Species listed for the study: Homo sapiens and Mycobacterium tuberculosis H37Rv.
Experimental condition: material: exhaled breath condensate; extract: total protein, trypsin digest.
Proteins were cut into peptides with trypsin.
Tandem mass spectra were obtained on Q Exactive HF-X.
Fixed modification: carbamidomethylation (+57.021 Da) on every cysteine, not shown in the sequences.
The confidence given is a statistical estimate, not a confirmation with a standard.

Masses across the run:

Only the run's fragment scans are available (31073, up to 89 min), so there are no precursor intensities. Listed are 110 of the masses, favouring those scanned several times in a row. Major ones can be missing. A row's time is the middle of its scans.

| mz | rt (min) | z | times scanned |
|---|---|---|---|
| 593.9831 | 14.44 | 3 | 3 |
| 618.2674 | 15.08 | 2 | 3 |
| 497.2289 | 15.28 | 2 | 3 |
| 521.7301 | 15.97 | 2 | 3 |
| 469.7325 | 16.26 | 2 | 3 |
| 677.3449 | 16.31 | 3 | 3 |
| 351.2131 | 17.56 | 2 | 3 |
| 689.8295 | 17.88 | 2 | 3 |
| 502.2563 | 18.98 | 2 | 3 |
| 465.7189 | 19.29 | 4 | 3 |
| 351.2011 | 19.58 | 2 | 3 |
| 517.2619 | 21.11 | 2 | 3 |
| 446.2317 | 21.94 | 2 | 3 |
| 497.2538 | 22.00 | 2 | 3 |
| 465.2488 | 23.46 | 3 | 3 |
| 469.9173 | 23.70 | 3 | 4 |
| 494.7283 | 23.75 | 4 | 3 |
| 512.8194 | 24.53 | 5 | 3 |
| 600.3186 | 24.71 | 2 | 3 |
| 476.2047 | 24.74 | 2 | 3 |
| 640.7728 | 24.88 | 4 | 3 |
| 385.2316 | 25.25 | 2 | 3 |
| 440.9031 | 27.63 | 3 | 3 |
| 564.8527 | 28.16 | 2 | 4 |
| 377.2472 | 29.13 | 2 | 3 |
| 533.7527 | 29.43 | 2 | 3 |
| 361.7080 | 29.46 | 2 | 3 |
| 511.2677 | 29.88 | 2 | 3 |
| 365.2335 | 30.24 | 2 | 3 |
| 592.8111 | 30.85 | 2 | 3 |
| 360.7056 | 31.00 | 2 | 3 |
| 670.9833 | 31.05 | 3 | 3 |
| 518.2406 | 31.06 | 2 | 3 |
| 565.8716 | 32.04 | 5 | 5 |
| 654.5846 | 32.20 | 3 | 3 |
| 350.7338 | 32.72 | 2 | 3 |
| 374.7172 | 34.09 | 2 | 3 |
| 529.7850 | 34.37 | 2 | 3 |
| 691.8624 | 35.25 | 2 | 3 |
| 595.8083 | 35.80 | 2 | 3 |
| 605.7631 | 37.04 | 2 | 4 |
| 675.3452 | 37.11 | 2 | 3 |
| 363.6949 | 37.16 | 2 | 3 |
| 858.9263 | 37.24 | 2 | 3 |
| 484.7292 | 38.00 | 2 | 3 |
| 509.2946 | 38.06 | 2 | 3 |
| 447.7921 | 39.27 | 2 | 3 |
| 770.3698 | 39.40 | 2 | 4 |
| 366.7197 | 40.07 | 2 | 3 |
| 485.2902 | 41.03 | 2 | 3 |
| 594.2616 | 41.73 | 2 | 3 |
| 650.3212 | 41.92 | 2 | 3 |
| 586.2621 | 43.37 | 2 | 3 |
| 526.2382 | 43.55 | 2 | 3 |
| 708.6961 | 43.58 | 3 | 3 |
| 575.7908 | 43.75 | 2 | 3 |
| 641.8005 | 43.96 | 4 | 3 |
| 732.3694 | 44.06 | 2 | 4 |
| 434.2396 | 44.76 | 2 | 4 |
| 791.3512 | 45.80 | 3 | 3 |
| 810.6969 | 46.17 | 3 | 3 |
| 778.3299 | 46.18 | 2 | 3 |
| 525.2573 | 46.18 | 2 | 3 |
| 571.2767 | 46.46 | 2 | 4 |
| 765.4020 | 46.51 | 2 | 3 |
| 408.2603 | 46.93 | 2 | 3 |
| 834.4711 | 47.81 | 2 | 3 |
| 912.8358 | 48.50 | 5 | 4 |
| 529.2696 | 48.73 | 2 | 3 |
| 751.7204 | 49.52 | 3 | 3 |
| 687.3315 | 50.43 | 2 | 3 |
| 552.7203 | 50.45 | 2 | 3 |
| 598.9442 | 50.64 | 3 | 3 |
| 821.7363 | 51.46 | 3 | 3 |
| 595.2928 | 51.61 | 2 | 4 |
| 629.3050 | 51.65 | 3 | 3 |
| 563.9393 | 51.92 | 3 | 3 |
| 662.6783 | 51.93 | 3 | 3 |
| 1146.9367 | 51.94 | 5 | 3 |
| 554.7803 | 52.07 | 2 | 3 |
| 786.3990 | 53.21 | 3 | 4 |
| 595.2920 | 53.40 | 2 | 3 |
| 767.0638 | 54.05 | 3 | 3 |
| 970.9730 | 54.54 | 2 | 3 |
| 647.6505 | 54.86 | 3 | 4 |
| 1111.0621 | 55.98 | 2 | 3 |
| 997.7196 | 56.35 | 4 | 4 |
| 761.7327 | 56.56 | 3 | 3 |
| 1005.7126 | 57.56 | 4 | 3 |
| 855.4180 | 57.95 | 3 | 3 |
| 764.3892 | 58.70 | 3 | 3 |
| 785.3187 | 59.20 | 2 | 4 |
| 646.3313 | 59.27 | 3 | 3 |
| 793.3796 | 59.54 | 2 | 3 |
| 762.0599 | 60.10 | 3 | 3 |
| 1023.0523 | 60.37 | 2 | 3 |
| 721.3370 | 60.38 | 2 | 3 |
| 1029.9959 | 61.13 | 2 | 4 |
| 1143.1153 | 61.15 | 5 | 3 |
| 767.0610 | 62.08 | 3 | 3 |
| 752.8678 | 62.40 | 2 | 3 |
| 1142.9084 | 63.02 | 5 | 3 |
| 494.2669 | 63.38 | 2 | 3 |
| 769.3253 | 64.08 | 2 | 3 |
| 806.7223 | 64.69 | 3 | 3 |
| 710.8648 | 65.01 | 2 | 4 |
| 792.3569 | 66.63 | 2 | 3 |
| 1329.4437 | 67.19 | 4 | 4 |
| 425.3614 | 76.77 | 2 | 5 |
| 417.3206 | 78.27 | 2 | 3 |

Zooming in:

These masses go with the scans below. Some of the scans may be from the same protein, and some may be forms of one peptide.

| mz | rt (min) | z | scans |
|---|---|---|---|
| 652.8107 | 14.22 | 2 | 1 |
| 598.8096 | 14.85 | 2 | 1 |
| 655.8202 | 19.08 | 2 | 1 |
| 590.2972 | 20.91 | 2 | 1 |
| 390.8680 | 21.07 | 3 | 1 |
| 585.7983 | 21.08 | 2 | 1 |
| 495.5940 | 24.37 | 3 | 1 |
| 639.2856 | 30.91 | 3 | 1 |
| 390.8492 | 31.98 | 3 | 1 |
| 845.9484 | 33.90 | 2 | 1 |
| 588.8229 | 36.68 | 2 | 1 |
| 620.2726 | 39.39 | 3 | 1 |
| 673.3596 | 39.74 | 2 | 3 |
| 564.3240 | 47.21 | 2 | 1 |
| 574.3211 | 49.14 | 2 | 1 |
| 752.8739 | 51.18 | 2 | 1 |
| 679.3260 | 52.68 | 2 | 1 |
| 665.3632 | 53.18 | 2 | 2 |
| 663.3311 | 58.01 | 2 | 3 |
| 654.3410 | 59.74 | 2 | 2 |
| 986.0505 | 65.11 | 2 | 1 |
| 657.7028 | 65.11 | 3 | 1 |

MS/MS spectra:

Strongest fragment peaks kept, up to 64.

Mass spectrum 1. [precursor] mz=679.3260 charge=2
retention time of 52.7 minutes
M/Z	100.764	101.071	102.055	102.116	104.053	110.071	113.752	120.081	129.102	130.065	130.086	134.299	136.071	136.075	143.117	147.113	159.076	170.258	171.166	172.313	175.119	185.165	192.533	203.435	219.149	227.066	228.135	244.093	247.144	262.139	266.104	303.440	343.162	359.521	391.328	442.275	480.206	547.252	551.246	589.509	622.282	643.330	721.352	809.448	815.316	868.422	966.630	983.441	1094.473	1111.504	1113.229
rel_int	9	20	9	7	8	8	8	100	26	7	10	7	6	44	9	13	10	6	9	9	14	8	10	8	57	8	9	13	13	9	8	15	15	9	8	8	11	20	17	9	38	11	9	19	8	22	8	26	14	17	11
Assigned peaks: Q immonium (101.071); F immonium (120.081); y1-H2O (129.102); y1-NH3 (130.086); y1 (147.113); a2 (219.149); int VQ (228.135); int QD (244.093); b2 (247.144); y2 (262.139); int VQD (343.162); y3 (480.206); y9-H2O^2 (547.252); y4 (551.246); y5 (622.282); y6 (721.352); y7 (868.422); y8 (983.441); y9-NH3 (1094.473); y9 (1111.504)
Possible peptides:
* FVQDFVAAW(+31.99)DK (0.90)

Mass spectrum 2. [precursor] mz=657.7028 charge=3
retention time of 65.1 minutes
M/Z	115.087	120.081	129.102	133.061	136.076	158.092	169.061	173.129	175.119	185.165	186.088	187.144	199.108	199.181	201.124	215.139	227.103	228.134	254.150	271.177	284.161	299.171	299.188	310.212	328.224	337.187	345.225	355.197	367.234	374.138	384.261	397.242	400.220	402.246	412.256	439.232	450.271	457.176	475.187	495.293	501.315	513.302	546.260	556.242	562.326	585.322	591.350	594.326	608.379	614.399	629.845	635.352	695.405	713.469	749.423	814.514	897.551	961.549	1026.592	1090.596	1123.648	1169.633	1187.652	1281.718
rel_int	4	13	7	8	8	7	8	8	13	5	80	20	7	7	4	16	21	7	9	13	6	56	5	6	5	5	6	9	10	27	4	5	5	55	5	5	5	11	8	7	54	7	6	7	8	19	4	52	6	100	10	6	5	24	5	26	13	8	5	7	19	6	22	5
Assigned peaks: a2 (158.092); b2-NH3 (169.061); int LS-CO (173.129); y1 (175.119); b2 (186.088); int LT-CO (187.144); int PE-CO (199.108); int LS (201.124); int LT (215.139); int PE (227.103); int NL (228.134); a3 (271.177); b3 (299.171); y6-NH3^2 (299.188); int LLT-H2O (310.212); int LLT (328.224); y3 (345.225); int PEM(+15.99) (374.138); a4 (384.261); y4 (402.246); b4 (412.256); int PEM(+15.99)T (475.187); b5-H2O (495.293); y5 (501.315); b5 (513.302); y11-CH4SO^2 (562.326); y11-H2O^2 (585.322); y11^2 (594.326); b6-H2O (608.379); y6 (614.399); y12^2 (629.845); b7-H2O (695.405); y7 (713.469); y8 (814.514); y9-CH4SO (897.551); y9 (961.549); y10-CH4SO (1026.592); y10 (1090.596); y11-CH4SO (1123.648); y11-H2O (1169.633); y11 (1187.652); y13-CH4SO (1281.718)
Possible peptides:
* ANLLTLSAPEM(+15.99)TVLVGGLR (0.99)

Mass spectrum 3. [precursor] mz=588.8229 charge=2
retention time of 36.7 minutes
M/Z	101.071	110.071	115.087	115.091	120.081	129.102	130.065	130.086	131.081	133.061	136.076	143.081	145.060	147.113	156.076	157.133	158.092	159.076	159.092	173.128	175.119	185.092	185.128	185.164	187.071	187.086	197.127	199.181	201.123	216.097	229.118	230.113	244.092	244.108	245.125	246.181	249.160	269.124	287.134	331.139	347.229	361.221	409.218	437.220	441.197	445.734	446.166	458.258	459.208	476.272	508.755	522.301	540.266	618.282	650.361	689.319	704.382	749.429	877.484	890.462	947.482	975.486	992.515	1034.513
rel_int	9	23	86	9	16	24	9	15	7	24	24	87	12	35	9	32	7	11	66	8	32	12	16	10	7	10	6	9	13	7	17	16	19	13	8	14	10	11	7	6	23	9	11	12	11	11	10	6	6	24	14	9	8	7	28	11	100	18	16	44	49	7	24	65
Assigned peaks: Q immonium (101.071); Y immonium (136.076); a2 (157.133); y1-NH3 (158.092); y1 (175.119); b2 (185.128); y3 (409.218); y4 (522.301); y5 (650.361); y6 (749.429); y7 (877.484); y8-NH3 (975.486); y8 (992.515)
Possible peptides:
* ALDQVQLAYR (0.99)
Probably mixed in: AASGWDIETVK [z=2] - b2 (143.081); y1 (147.113); b3 (230.113); y2 (246.181); b4 (287.134); y3 (347.229); y4 (476.272); y6 (704.382); y7 (890.462); y8 (947.482); y9 (1034.513)

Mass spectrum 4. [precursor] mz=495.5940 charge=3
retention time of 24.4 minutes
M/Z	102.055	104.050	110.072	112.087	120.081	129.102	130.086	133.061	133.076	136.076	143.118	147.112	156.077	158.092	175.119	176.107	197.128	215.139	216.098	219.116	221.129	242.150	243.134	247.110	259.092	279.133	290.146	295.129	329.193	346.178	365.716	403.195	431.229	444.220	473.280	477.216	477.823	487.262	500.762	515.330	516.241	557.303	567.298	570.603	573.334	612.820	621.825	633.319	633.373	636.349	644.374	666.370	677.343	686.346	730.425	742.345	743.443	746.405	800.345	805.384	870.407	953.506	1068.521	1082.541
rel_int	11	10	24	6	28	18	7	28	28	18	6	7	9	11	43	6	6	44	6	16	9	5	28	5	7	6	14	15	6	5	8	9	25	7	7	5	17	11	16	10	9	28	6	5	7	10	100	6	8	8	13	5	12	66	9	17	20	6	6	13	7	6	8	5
Assigned peaks: E immonium (102.055); R-NH3 immonium (112.087); y1-NH3 (158.092); y1 (175.119); a2 (215.139); int QS (216.098); int LQ (242.150); b2 (243.134); int EE (259.092); y2 (290.146); y7^2 (444.220); y8^2 (500.762); y4 (516.241); y9^2 (557.303); y10-H2O^2 (612.820); y10^2 (621.825); y11-H2O^2 (677.343); y11^2 (686.346); y6-NH3 (742.345); y7-NH3 (870.407)
Possible peptides:
* LEEILQSRPEDR (0.99)

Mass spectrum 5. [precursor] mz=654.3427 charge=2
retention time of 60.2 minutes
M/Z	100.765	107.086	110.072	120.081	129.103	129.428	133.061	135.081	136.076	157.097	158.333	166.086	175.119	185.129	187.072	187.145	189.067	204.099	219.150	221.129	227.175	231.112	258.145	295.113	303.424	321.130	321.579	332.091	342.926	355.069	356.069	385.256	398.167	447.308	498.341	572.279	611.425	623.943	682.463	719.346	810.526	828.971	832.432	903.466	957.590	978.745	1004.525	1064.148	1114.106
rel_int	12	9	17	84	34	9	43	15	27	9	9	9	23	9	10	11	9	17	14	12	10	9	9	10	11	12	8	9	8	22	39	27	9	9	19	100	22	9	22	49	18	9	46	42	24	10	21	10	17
Assigned peaks: F immonium (120.081); a2 (129.103); b2 (157.097); y1 (175.119); int AL (185.129); int GE (187.072); int PGGEG (398.167); y6 (572.279); y7 (719.346); y8 (832.432); y9 (903.466); y10 (1004.525)
Possible peptides:
* GVFTALFPGGEGR (0.99)
Probably mixed in: DSM(+15.99)FQAILPLR [z=2] - y3 (385.256); y4 (498.341); y5 (611.425); y6 (682.463); y8 (957.590)

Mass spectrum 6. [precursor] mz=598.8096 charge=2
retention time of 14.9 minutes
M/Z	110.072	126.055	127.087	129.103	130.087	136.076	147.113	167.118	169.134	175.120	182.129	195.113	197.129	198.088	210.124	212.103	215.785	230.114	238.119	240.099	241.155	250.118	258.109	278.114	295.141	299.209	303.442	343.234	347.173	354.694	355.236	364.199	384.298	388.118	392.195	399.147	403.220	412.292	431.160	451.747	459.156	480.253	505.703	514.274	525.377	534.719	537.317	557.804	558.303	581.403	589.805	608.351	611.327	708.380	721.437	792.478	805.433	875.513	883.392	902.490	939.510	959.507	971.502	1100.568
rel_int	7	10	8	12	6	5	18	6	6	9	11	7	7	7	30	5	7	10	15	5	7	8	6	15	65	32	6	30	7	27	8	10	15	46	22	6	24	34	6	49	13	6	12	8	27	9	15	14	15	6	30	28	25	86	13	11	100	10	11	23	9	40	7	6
Assigned peaks: H immonium (110.072); y1-H2O (129.103); y1-NH3 (130.087); y1 (147.113); a2 (230.114); b2-H2O (240.099); b2 (258.109); y3 (343.234); b3-NH3 (388.118); b4-NH3 (459.156); y5 (537.317); prec-H2O^2 (589.805); y6 (608.351); y7 (721.437); y8 (792.478); y9-CH4SO (875.513); y9 (939.510)
Possible peptides:
* QEM(+15.99)ALAGHPVK (0.99)

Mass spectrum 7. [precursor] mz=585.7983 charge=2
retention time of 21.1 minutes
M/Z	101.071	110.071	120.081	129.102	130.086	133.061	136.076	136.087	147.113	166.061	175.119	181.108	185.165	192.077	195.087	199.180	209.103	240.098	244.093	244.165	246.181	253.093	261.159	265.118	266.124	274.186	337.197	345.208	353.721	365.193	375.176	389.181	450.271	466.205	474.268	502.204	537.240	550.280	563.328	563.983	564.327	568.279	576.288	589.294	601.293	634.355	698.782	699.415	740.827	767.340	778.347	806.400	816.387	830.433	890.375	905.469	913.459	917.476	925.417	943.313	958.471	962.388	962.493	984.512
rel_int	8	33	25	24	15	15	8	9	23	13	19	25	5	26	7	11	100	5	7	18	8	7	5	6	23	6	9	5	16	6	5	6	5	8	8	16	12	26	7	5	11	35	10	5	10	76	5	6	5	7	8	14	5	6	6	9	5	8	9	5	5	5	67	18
Assigned peaks: H immonium (110.071); F immonium (120.081); y1-H2O (129.102); y1-NH3 (130.086); y1 (147.113); a2 (181.108); int HG (195.087); b2 (209.103); y2 (246.181); b3 (266.124); a4 (337.197); b4 (365.193); int PSGF (389.181); y4 (450.271); b6 (537.240); y11^2 (550.280); y6 (634.355); b9 (778.347); y8 (806.400); y9 (905.469); b10 (925.417); y10 (962.493)
Possible peptides:
* AHGVGDPSGFVK (0.99)

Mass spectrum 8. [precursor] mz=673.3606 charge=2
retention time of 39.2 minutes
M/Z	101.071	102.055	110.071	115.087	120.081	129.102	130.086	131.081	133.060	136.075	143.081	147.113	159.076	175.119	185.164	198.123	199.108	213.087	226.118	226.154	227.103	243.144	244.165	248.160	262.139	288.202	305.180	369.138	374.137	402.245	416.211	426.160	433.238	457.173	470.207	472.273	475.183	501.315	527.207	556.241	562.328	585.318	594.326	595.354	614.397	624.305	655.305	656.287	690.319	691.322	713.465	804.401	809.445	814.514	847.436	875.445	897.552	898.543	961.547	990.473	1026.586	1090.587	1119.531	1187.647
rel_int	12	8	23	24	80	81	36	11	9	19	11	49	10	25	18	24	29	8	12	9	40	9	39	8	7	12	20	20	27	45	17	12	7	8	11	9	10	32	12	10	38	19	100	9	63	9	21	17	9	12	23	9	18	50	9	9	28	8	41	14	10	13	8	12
Relative to scan 2, this peptide measures about 625.38 Da lighter. The peaks in common include scan 2's y5, y6, y7, y8, y9, y10, y11 and y11^2.
Assigned peaks: E immonium (102.055); a2 (131.081); b2 (159.076); y1 (175.119); y2 (288.202); int PEM(+15.99) (374.137); y4 (402.245); y9-H2O^2 (472.273); int PEM(+15.99)T (475.183); y5 (501.315); y11-CH4SO^2 (562.328); y11-H2O^2 (585.318); y11^2 (594.326); y6 (614.397); y7 (713.465); y8 (814.514); y9-CH4SO (897.552); y9 (961.547); y10-CH4SO (1026.586); y10 (1090.587); y11 (1187.647)
Possible peptides:
* SAPEM(+15.99)TVLVGGLR (0.99)

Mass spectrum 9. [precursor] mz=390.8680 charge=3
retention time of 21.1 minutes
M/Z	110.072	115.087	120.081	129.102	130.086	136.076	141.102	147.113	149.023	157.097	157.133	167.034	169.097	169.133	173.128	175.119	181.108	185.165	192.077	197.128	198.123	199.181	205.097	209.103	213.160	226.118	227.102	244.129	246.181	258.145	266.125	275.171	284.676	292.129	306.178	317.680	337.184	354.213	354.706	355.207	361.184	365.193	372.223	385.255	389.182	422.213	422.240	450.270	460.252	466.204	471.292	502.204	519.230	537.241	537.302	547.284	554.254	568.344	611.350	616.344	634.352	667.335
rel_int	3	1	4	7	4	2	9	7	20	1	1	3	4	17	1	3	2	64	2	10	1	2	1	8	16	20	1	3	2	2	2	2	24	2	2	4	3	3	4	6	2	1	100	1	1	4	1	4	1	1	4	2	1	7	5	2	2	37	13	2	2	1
The same neutral mass as scan 7, at another charge and at about the same time. Shared peaks include that scan's b2, b3, b4, b6, y1, y2, y4 and y6.
Assigned peaks: H immonium (110.072); F immonium (120.081); y1-H2O (129.102); y1-NH3 (130.086); y1 (147.113); a2 (181.108); y3^2 (197.128); b2 (209.103); y2 (246.181); b3 (266.125); y6^2 (317.680); b4 (365.193); b5 (422.213); y4 (450.270); b6-H2O (519.230); b6 (537.241); y5 (537.302); y6-H2O (616.344); y6 (634.352)
Possible peptides:
* AHGVGDPSGFVK (0.99)

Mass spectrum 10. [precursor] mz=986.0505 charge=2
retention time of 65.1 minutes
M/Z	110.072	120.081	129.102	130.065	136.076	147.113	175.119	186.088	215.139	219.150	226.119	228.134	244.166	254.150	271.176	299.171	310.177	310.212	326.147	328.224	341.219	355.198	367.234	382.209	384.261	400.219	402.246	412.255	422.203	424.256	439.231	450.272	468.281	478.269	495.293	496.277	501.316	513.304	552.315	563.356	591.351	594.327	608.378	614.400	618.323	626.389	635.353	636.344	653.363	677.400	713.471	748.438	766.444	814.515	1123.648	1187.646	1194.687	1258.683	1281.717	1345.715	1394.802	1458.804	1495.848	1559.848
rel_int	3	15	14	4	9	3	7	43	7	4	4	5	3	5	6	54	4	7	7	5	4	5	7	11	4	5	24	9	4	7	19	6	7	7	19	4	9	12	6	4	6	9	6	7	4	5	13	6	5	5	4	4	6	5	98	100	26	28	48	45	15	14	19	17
Same neutral mass as scan 2, at another charge and at about the same time. Shared peaks include that scan's y1, y4, y5, y6, y7, y8, y11 and y11^2.
Assigned peaks: y1 (175.119); b2 (186.088); int LT (215.139); int NL (228.134); a3 (271.176); b3 (299.171); int LLT-H2O (310.212); int LLT (328.224); int NLL (341.219); a4 (384.261); y4 (402.246); b4 (412.255); b5-H2O (495.293); b5-NH3 (496.277); y5 (501.316); b5 (513.304); y11^2 (594.327); b6-H2O (608.378); y6 (614.400); b6 (626.389); y7 (713.471); b8-H2O (766.444); y8 (814.515); y11-CH4SO (1123.648); y11 (1187.646); y12-CH4SO (1194.687); y12 (1258.683); y13-CH4SO (1281.717); y13 (1345.715); y14-CH4SO (1394.802); y14 (1458.804); y15-CH4SO (1495.848); y15 (1559.848)
Possible peptides:
* ANLLTLSAPEM(+15.99)TVLVGGLR (0.99)

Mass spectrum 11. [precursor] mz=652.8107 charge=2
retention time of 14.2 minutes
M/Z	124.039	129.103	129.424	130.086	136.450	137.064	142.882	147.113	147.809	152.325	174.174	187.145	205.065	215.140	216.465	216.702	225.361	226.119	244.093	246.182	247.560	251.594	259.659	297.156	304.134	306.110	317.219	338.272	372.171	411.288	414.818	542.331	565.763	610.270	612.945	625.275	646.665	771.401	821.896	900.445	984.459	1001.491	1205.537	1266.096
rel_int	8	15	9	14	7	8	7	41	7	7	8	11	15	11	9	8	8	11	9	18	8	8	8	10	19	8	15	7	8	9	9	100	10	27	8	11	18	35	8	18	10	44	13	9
Assigned peaks: a2 (129.103); y1-NH3 (130.086); y1 (147.113); int GM(+15.99) (205.065); int PQ (226.119); int EN (244.093); y2 (246.182); int PQA (297.156); b3 (304.134); int GM(+15.99)T (306.110); y3 (317.219); y5 (542.331); y10-H2O^2 (565.763); y7 (771.401); y8 (900.445); y9-NH3 (984.459); y9 (1001.491)
Possible peptides:
* VGM(+15.99)TENDPQAVK (0.99)

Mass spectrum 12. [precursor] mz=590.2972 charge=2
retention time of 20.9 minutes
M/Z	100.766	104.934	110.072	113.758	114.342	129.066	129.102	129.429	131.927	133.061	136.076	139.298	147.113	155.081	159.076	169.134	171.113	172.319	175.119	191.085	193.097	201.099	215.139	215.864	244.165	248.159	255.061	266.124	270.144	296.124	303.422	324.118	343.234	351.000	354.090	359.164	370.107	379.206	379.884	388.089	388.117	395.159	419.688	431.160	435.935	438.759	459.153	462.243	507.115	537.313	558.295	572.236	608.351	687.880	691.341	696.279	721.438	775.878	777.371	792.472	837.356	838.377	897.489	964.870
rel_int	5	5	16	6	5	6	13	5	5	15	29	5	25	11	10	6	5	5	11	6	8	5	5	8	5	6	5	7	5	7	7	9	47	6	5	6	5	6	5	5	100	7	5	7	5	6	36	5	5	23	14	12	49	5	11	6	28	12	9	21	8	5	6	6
Compared with scan 6, the neutral mass is about 17.02 Da lighter. The peaks in common include scan 6's y1, y3, y5, y6, y7 and y8.
Assigned peaks: H immonium (110.072); int AG (129.066); y1-H2O (129.102); y1 (147.113); int AGH (266.124); b3-CH4SO (324.118); y3 (343.234); b3-H2O (370.107); int LAGH (379.206); b3 (388.117); b4-CH4SO (395.159); a4 (431.160); b4 (459.153); y5 (537.313); prec-CH4SO^2 (558.295); b5 (572.236); y6 (608.351); y7 (721.438); y8 (792.472); b8 (837.356)
Possible peptides:
* (-17.03)-QEM(+15.99)ALAGHPVK (0.99)

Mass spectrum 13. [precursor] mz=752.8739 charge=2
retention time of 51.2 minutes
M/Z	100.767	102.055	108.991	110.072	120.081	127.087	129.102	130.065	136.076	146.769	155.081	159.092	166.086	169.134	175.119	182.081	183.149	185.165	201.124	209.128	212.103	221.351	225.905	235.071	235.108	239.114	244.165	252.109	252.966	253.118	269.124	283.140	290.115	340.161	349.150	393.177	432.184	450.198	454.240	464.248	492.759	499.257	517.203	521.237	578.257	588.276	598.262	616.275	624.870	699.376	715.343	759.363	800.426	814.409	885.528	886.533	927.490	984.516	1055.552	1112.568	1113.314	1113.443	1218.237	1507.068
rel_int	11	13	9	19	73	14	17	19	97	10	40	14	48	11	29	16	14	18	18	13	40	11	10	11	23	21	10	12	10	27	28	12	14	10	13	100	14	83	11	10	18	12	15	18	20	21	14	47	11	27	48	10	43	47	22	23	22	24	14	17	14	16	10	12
Assigned peaks: H immonium (110.072); int GP-CO (127.087); Y immonium (136.076); int GP (155.081); y1 (182.081); int GPG (212.103); b2 (239.114); int GPGG (269.124); int GAGP (283.140); y4 (393.177); y5 (450.198); b8^2 (464.248); b9^2 (492.759); b4 (517.203); y6 (521.237); y7 (578.257); a5 (588.276); b5-H2O (598.262); b5 (616.275); b6 (715.343); b7 (814.409); b8 (927.490); b9 (984.516); b10 (1055.552); b11 (1112.568)
Possible peptides:
* THYDVVVLGAGPGGY (0.99)

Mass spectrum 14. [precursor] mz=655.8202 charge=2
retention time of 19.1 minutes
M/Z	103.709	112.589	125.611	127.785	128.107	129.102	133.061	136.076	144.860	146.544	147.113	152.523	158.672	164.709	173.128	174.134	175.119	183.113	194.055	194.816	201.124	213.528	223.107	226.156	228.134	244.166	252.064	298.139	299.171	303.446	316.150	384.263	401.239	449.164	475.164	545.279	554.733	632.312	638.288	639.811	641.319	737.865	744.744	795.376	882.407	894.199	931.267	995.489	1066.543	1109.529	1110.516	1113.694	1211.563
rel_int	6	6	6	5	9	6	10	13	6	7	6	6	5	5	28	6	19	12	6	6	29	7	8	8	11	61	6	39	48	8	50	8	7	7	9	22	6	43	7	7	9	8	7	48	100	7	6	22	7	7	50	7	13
Assigned peaks: Y immonium (136.076); a2 (173.128); y1 (175.119); b2-H2O (183.113); b2 (201.124); b3-H2O (298.139); b3 (316.150); y5 (545.279); y6 (632.312); y7 (795.376); y8 (882.407); y9 (995.489); y10 (1110.516); y11 (1211.563)
Possible peptides:
* VTDISYSGNQAR (0.99)

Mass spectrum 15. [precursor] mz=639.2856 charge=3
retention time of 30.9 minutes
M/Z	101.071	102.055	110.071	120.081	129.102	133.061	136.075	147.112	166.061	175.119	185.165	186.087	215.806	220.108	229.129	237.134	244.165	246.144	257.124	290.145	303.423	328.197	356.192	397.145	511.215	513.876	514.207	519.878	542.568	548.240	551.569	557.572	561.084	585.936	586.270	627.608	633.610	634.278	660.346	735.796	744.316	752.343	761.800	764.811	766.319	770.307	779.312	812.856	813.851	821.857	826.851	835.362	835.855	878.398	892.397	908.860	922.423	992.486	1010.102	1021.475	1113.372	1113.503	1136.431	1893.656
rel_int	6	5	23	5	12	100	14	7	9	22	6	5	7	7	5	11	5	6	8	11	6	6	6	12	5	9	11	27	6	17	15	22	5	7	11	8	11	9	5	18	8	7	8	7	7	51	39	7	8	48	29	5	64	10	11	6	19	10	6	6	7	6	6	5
Assigned peaks: no ion series assigned
Possible peptides: no confident match

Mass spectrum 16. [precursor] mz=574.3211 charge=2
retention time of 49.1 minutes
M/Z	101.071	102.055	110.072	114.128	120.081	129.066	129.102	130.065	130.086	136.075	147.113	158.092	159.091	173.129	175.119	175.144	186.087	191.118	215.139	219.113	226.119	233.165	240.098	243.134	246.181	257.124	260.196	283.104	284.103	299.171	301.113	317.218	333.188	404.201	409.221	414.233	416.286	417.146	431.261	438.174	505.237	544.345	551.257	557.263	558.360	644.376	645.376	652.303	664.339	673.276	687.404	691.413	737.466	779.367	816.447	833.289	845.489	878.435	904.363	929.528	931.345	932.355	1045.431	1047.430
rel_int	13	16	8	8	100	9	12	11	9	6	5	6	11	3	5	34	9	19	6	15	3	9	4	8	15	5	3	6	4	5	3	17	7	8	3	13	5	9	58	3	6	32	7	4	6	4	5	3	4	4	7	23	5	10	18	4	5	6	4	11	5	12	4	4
Assigned peaks: E immonium (102.055); F immonium (120.081); y1-H2O (129.102); y1-NH3 (130.086); y1 (147.113); a2 (191.118); b2 (219.113); y2 (260.196); int AAGV (299.171); y4 (416.286); y6 (558.360); y7 (687.404); y8 (816.447); y9 (929.528)
Possible peptides:
* AFIEEAAGVLK (0.98)

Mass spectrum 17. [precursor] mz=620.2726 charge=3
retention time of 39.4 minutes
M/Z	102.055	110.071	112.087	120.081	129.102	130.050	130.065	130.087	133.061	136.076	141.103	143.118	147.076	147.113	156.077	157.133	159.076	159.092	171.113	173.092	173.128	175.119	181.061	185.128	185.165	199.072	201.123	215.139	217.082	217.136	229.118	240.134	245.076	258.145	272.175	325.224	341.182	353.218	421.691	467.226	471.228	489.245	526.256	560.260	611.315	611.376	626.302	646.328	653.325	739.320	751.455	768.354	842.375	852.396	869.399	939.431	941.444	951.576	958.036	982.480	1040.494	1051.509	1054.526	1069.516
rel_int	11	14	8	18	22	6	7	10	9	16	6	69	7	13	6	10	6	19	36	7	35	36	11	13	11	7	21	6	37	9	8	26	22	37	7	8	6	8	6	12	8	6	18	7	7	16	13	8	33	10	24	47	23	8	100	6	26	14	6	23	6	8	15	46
Assigned peaks: E immonium (102.055); H immonium (110.071); R-NH3 immonium (112.087); W immonium (159.092); y1 (175.119); a2 (217.082); b2 (245.076); y7^2 (421.691); y8^2 (471.228); y4 (489.245); y5 (626.302); y7 (842.375); y8 (941.444); y9 (1054.526)
Possible peptides:
* DEENMWLVTDHQGER (0.99)

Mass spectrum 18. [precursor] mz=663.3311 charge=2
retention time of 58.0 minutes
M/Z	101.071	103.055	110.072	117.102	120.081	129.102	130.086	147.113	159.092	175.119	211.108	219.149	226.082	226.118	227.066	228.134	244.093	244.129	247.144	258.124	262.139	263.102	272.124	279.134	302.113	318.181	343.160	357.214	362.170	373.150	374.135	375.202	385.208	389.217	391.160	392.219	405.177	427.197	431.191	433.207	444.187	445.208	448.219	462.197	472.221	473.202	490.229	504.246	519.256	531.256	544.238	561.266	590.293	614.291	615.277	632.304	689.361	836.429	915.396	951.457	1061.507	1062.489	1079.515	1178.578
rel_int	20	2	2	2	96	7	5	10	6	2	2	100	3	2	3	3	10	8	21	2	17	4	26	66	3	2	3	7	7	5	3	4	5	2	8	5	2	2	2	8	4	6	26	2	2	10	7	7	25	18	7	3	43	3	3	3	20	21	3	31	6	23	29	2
Compared with scan 1, the neutral mass is about 31.99 Da lighter. The peaks in common include scan 1's b2, y1 and y2. Shifted by that mass: scan 1's y3 to 448.219, y4 to 519.256, y5 to 590.293, y6 to 689.361, y7 to 836.429.
Assigned peaks: Q immonium (101.071); F immonium (120.081); y1-H2O (129.102); y1-NH3 (130.086); y1 (147.113); W immonium (159.092); a2 (219.149); int VQ (228.134); int QD (244.093); y2-H2O (244.129); b2 (247.144); int AW (258.124); y2 (262.139); int DF (263.102); int WD (302.113); int FVA (318.181); int VQD (343.160); int DFV (362.170); int AWD (373.150); b3 (375.202); int FVAA (389.217); int QDF (391.160); y3-NH3 (431.191); int DFVA (433.207); int AAWD (444.187); y3 (448.219); b4-H2O (472.221); b4-NH3 (473.202); b4 (490.229); y4 (519.256); y9-H2O^2 (531.256); y5 (590.293); y6 (689.361); y7 (836.429); y8 (951.457); y9-H2O (1061.507); y9-NH3 (1062.489); y9 (1079.515); y10 (1178.578)
Possible peptides:
* FVQDFVAAWDK (0.99)

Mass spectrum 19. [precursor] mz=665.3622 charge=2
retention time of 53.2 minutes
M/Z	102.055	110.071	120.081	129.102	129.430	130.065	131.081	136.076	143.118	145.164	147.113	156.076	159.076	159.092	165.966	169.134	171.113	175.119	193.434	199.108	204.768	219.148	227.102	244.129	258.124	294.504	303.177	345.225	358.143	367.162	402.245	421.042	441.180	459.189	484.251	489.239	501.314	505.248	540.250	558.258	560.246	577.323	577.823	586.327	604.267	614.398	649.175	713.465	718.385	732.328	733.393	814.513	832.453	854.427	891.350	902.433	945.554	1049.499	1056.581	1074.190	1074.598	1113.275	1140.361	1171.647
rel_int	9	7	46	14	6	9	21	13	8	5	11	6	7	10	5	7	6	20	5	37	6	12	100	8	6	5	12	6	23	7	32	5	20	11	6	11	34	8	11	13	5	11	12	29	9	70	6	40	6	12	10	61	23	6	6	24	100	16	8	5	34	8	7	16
Relative to scan 8, this peptide measures about 16.00 Da lighter. Shared peaks include scan 8's b2, y1, y4, y5, y6, y7 and y8. Moved by the same mass, divided by the ion's charge: scan 8's y9 to 945.554, y10 to 1074.598, y11 to 1171.647, y11^2 to 586.327.
Assigned peaks: E immonium (102.055); a2 (131.081); int GL-CO (143.118); b2 (159.076); int GL (171.113); y1 (175.119); int PE-CO (199.108); int PE (227.102); y3 (345.225); int PEM (358.143); b4-H2O (367.162); y4 (402.245); int PEMT (459.189); y5 (501.314); int PEMTV (558.258); y11-H2O^2 (577.323); y11-H2O^2 isotope (577.823); y11^2 (586.327); y6 (614.398); y7 (713.465); y8 (814.513); y9 (945.554); y10-H2O (1056.581); y10 (1074.598); y11 (1171.647)
Possible peptides:
* SAPEMTVLVGGLR (0.99)

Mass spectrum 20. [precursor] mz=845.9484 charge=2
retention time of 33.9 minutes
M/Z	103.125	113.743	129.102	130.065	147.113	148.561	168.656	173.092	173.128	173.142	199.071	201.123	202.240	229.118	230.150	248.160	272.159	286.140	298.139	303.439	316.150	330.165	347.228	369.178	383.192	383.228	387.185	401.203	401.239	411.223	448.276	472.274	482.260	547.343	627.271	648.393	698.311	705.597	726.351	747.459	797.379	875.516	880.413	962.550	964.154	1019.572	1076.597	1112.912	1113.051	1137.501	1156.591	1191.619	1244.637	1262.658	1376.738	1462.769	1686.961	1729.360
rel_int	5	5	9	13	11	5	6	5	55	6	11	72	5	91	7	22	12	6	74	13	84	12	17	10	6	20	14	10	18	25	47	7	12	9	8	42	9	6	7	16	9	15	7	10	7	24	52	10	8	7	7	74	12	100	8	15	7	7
Assigned peaks: y1-H2O (129.102); y1 (147.113); a2 (201.123); b2 (229.118); y2-H2O (230.150); y2 (248.160); int SIA (272.159); b3-H2O (298.139); b3 (316.150); int ESI (330.165); y3 (347.228); int SIAD (387.185); int ESIA (401.203); int VTVT (401.239); b4-H2O (411.223); y4 (448.276); b5-H2O (482.260); y5 (547.343); y6 (648.393); y7 (747.459); y8 (875.516); y9 (962.550); y10 (1019.572); y11 (1076.597); y12 (1191.619); y13-H2O (1244.637); y13 (1262.658); y15 (1462.769)
Possible peptides:
* VESIADGGSQVTVTVTK (0.99)

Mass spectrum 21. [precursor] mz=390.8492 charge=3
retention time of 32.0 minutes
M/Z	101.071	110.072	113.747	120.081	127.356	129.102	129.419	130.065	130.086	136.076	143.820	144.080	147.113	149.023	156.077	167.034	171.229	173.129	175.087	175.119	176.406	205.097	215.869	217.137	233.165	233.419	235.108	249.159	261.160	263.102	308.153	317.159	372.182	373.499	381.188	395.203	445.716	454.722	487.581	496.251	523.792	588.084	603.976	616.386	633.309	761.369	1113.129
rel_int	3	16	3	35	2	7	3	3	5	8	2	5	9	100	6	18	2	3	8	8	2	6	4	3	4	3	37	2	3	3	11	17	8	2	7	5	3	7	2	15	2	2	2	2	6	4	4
Assigned peaks: Q immonium (101.071); H immonium (110.072); F immonium (120.081); y1-H2O (129.102); y1-NH3 (130.086); y1 (147.113); a2 (235.108); b2 (263.102); y5-H2O^2 (308.153); y5^2 (317.159); y6-H2O^2 (372.182); y6^2 (381.188); y7-H2O^2 (445.716); y7^2 (454.722); y4 (496.251); y5 (633.309); y6 (761.369)
Possible peptides:
* DFFQHHPDK (0.80)
* DFFGAHTYGR (0.10)

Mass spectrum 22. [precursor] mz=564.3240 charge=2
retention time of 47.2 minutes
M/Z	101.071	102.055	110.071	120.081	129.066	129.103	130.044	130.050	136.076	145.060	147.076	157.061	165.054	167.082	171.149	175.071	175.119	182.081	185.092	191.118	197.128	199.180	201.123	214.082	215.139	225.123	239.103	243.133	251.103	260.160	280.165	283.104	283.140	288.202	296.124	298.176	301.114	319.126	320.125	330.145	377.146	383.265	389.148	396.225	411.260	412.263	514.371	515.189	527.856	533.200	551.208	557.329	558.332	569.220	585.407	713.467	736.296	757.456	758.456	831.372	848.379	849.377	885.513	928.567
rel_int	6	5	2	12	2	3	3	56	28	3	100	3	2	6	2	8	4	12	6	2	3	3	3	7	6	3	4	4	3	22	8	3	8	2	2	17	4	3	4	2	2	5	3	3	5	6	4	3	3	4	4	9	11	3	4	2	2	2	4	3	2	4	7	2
Assigned peaks: Q immonium (101.071); a1 (102.055); y1 (175.119); a2 (215.139); b2-H2O (225.123); b2 (243.133); y2 (288.202); y4 (514.371); y5 (585.407); y6 (713.467); y8 (885.513)
Possible peptides:
* ELDGQALLLR (0.90)

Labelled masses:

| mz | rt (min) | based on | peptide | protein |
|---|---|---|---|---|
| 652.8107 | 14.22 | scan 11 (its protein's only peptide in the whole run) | VGM(+15.99)TENDPQAVK | fdxC (rests on one peptide) |
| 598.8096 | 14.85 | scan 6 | QEM(+15.99)ALAGHPVK | Putative oxidoreductase SadH (O50460) |
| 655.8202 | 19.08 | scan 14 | VTDISYSGNQAR | mce4A |
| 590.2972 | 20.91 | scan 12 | (-17.03)-QEM(+15.99)ALAGHPVK | Putative oxidoreductase SadH (O50460) |
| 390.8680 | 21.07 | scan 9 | AHGVGDPSGFVK | lpdC |
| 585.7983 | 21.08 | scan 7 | AHGVGDPSGFVK | lpdC |
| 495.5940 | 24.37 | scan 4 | LEEILQSRPEDR | smc |
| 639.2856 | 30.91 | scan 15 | unknown | - |
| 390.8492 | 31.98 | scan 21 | DFFQHHPDK (uncertain) | - |
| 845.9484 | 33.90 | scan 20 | VESIADGGSQVTVTVTK | lpdC |
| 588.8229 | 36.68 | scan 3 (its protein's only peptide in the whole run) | ALDQVQLAYR | mmpL11 (rests on one peptide) |
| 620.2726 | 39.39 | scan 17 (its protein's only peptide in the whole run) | DEENMWLVTDHQGER | Conserved protein (O86358) (rests on one peptide) |
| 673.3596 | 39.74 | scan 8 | SAPEM(+15.99)TVLVGGLR | katG |
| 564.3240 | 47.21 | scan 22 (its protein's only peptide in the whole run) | ELDGQALLLR | echA10 (rests on one peptide) |
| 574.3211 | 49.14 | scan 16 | AFIEEAAGVLK | smc |
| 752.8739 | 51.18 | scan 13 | THYDVVVLGAGPGGY | lpdC |
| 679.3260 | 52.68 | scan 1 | FVQDFVAAW(+31.99)DK | katG |
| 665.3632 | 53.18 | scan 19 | SAPEMTVLVGGLR | katG |
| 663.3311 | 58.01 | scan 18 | FVQDFVAAWDK | katG |
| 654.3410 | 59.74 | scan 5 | GVFTALFPGGEGR | smc |
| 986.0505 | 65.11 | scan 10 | ANLLTLSAPEM(+15.99)TVLVGGLR | katG |
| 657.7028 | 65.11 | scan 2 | ANLLTLSAPEM(+15.99)TVLVGGLR | katG |

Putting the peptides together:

- Scans 1, 2, 8, 10, 18 and 19: 3 peptides of Catalase-peroxidase (katG, P9WIE5, Mycobacterium tuberculosis). These scans cover residues 614-632 and 720-730 of its 740 residues.
- Scans 4, 5 and 16: 3 peptides of Chromosome partition protein Smc (smc, P9WGF3, Mycobacterium tuberculosis). These scans cover residues 146-157, 159-169 and 1060-1072 of its 1205 residues.
- Scans 7, 9, 13 and 20: 3 peptides of Dihydrolipoyl dehydrogenase (lpdC, P9WHH9, Mycobacterium tuberculosis). These scans cover residues 2-16, 235-251 and 385-396 of its 464 residues.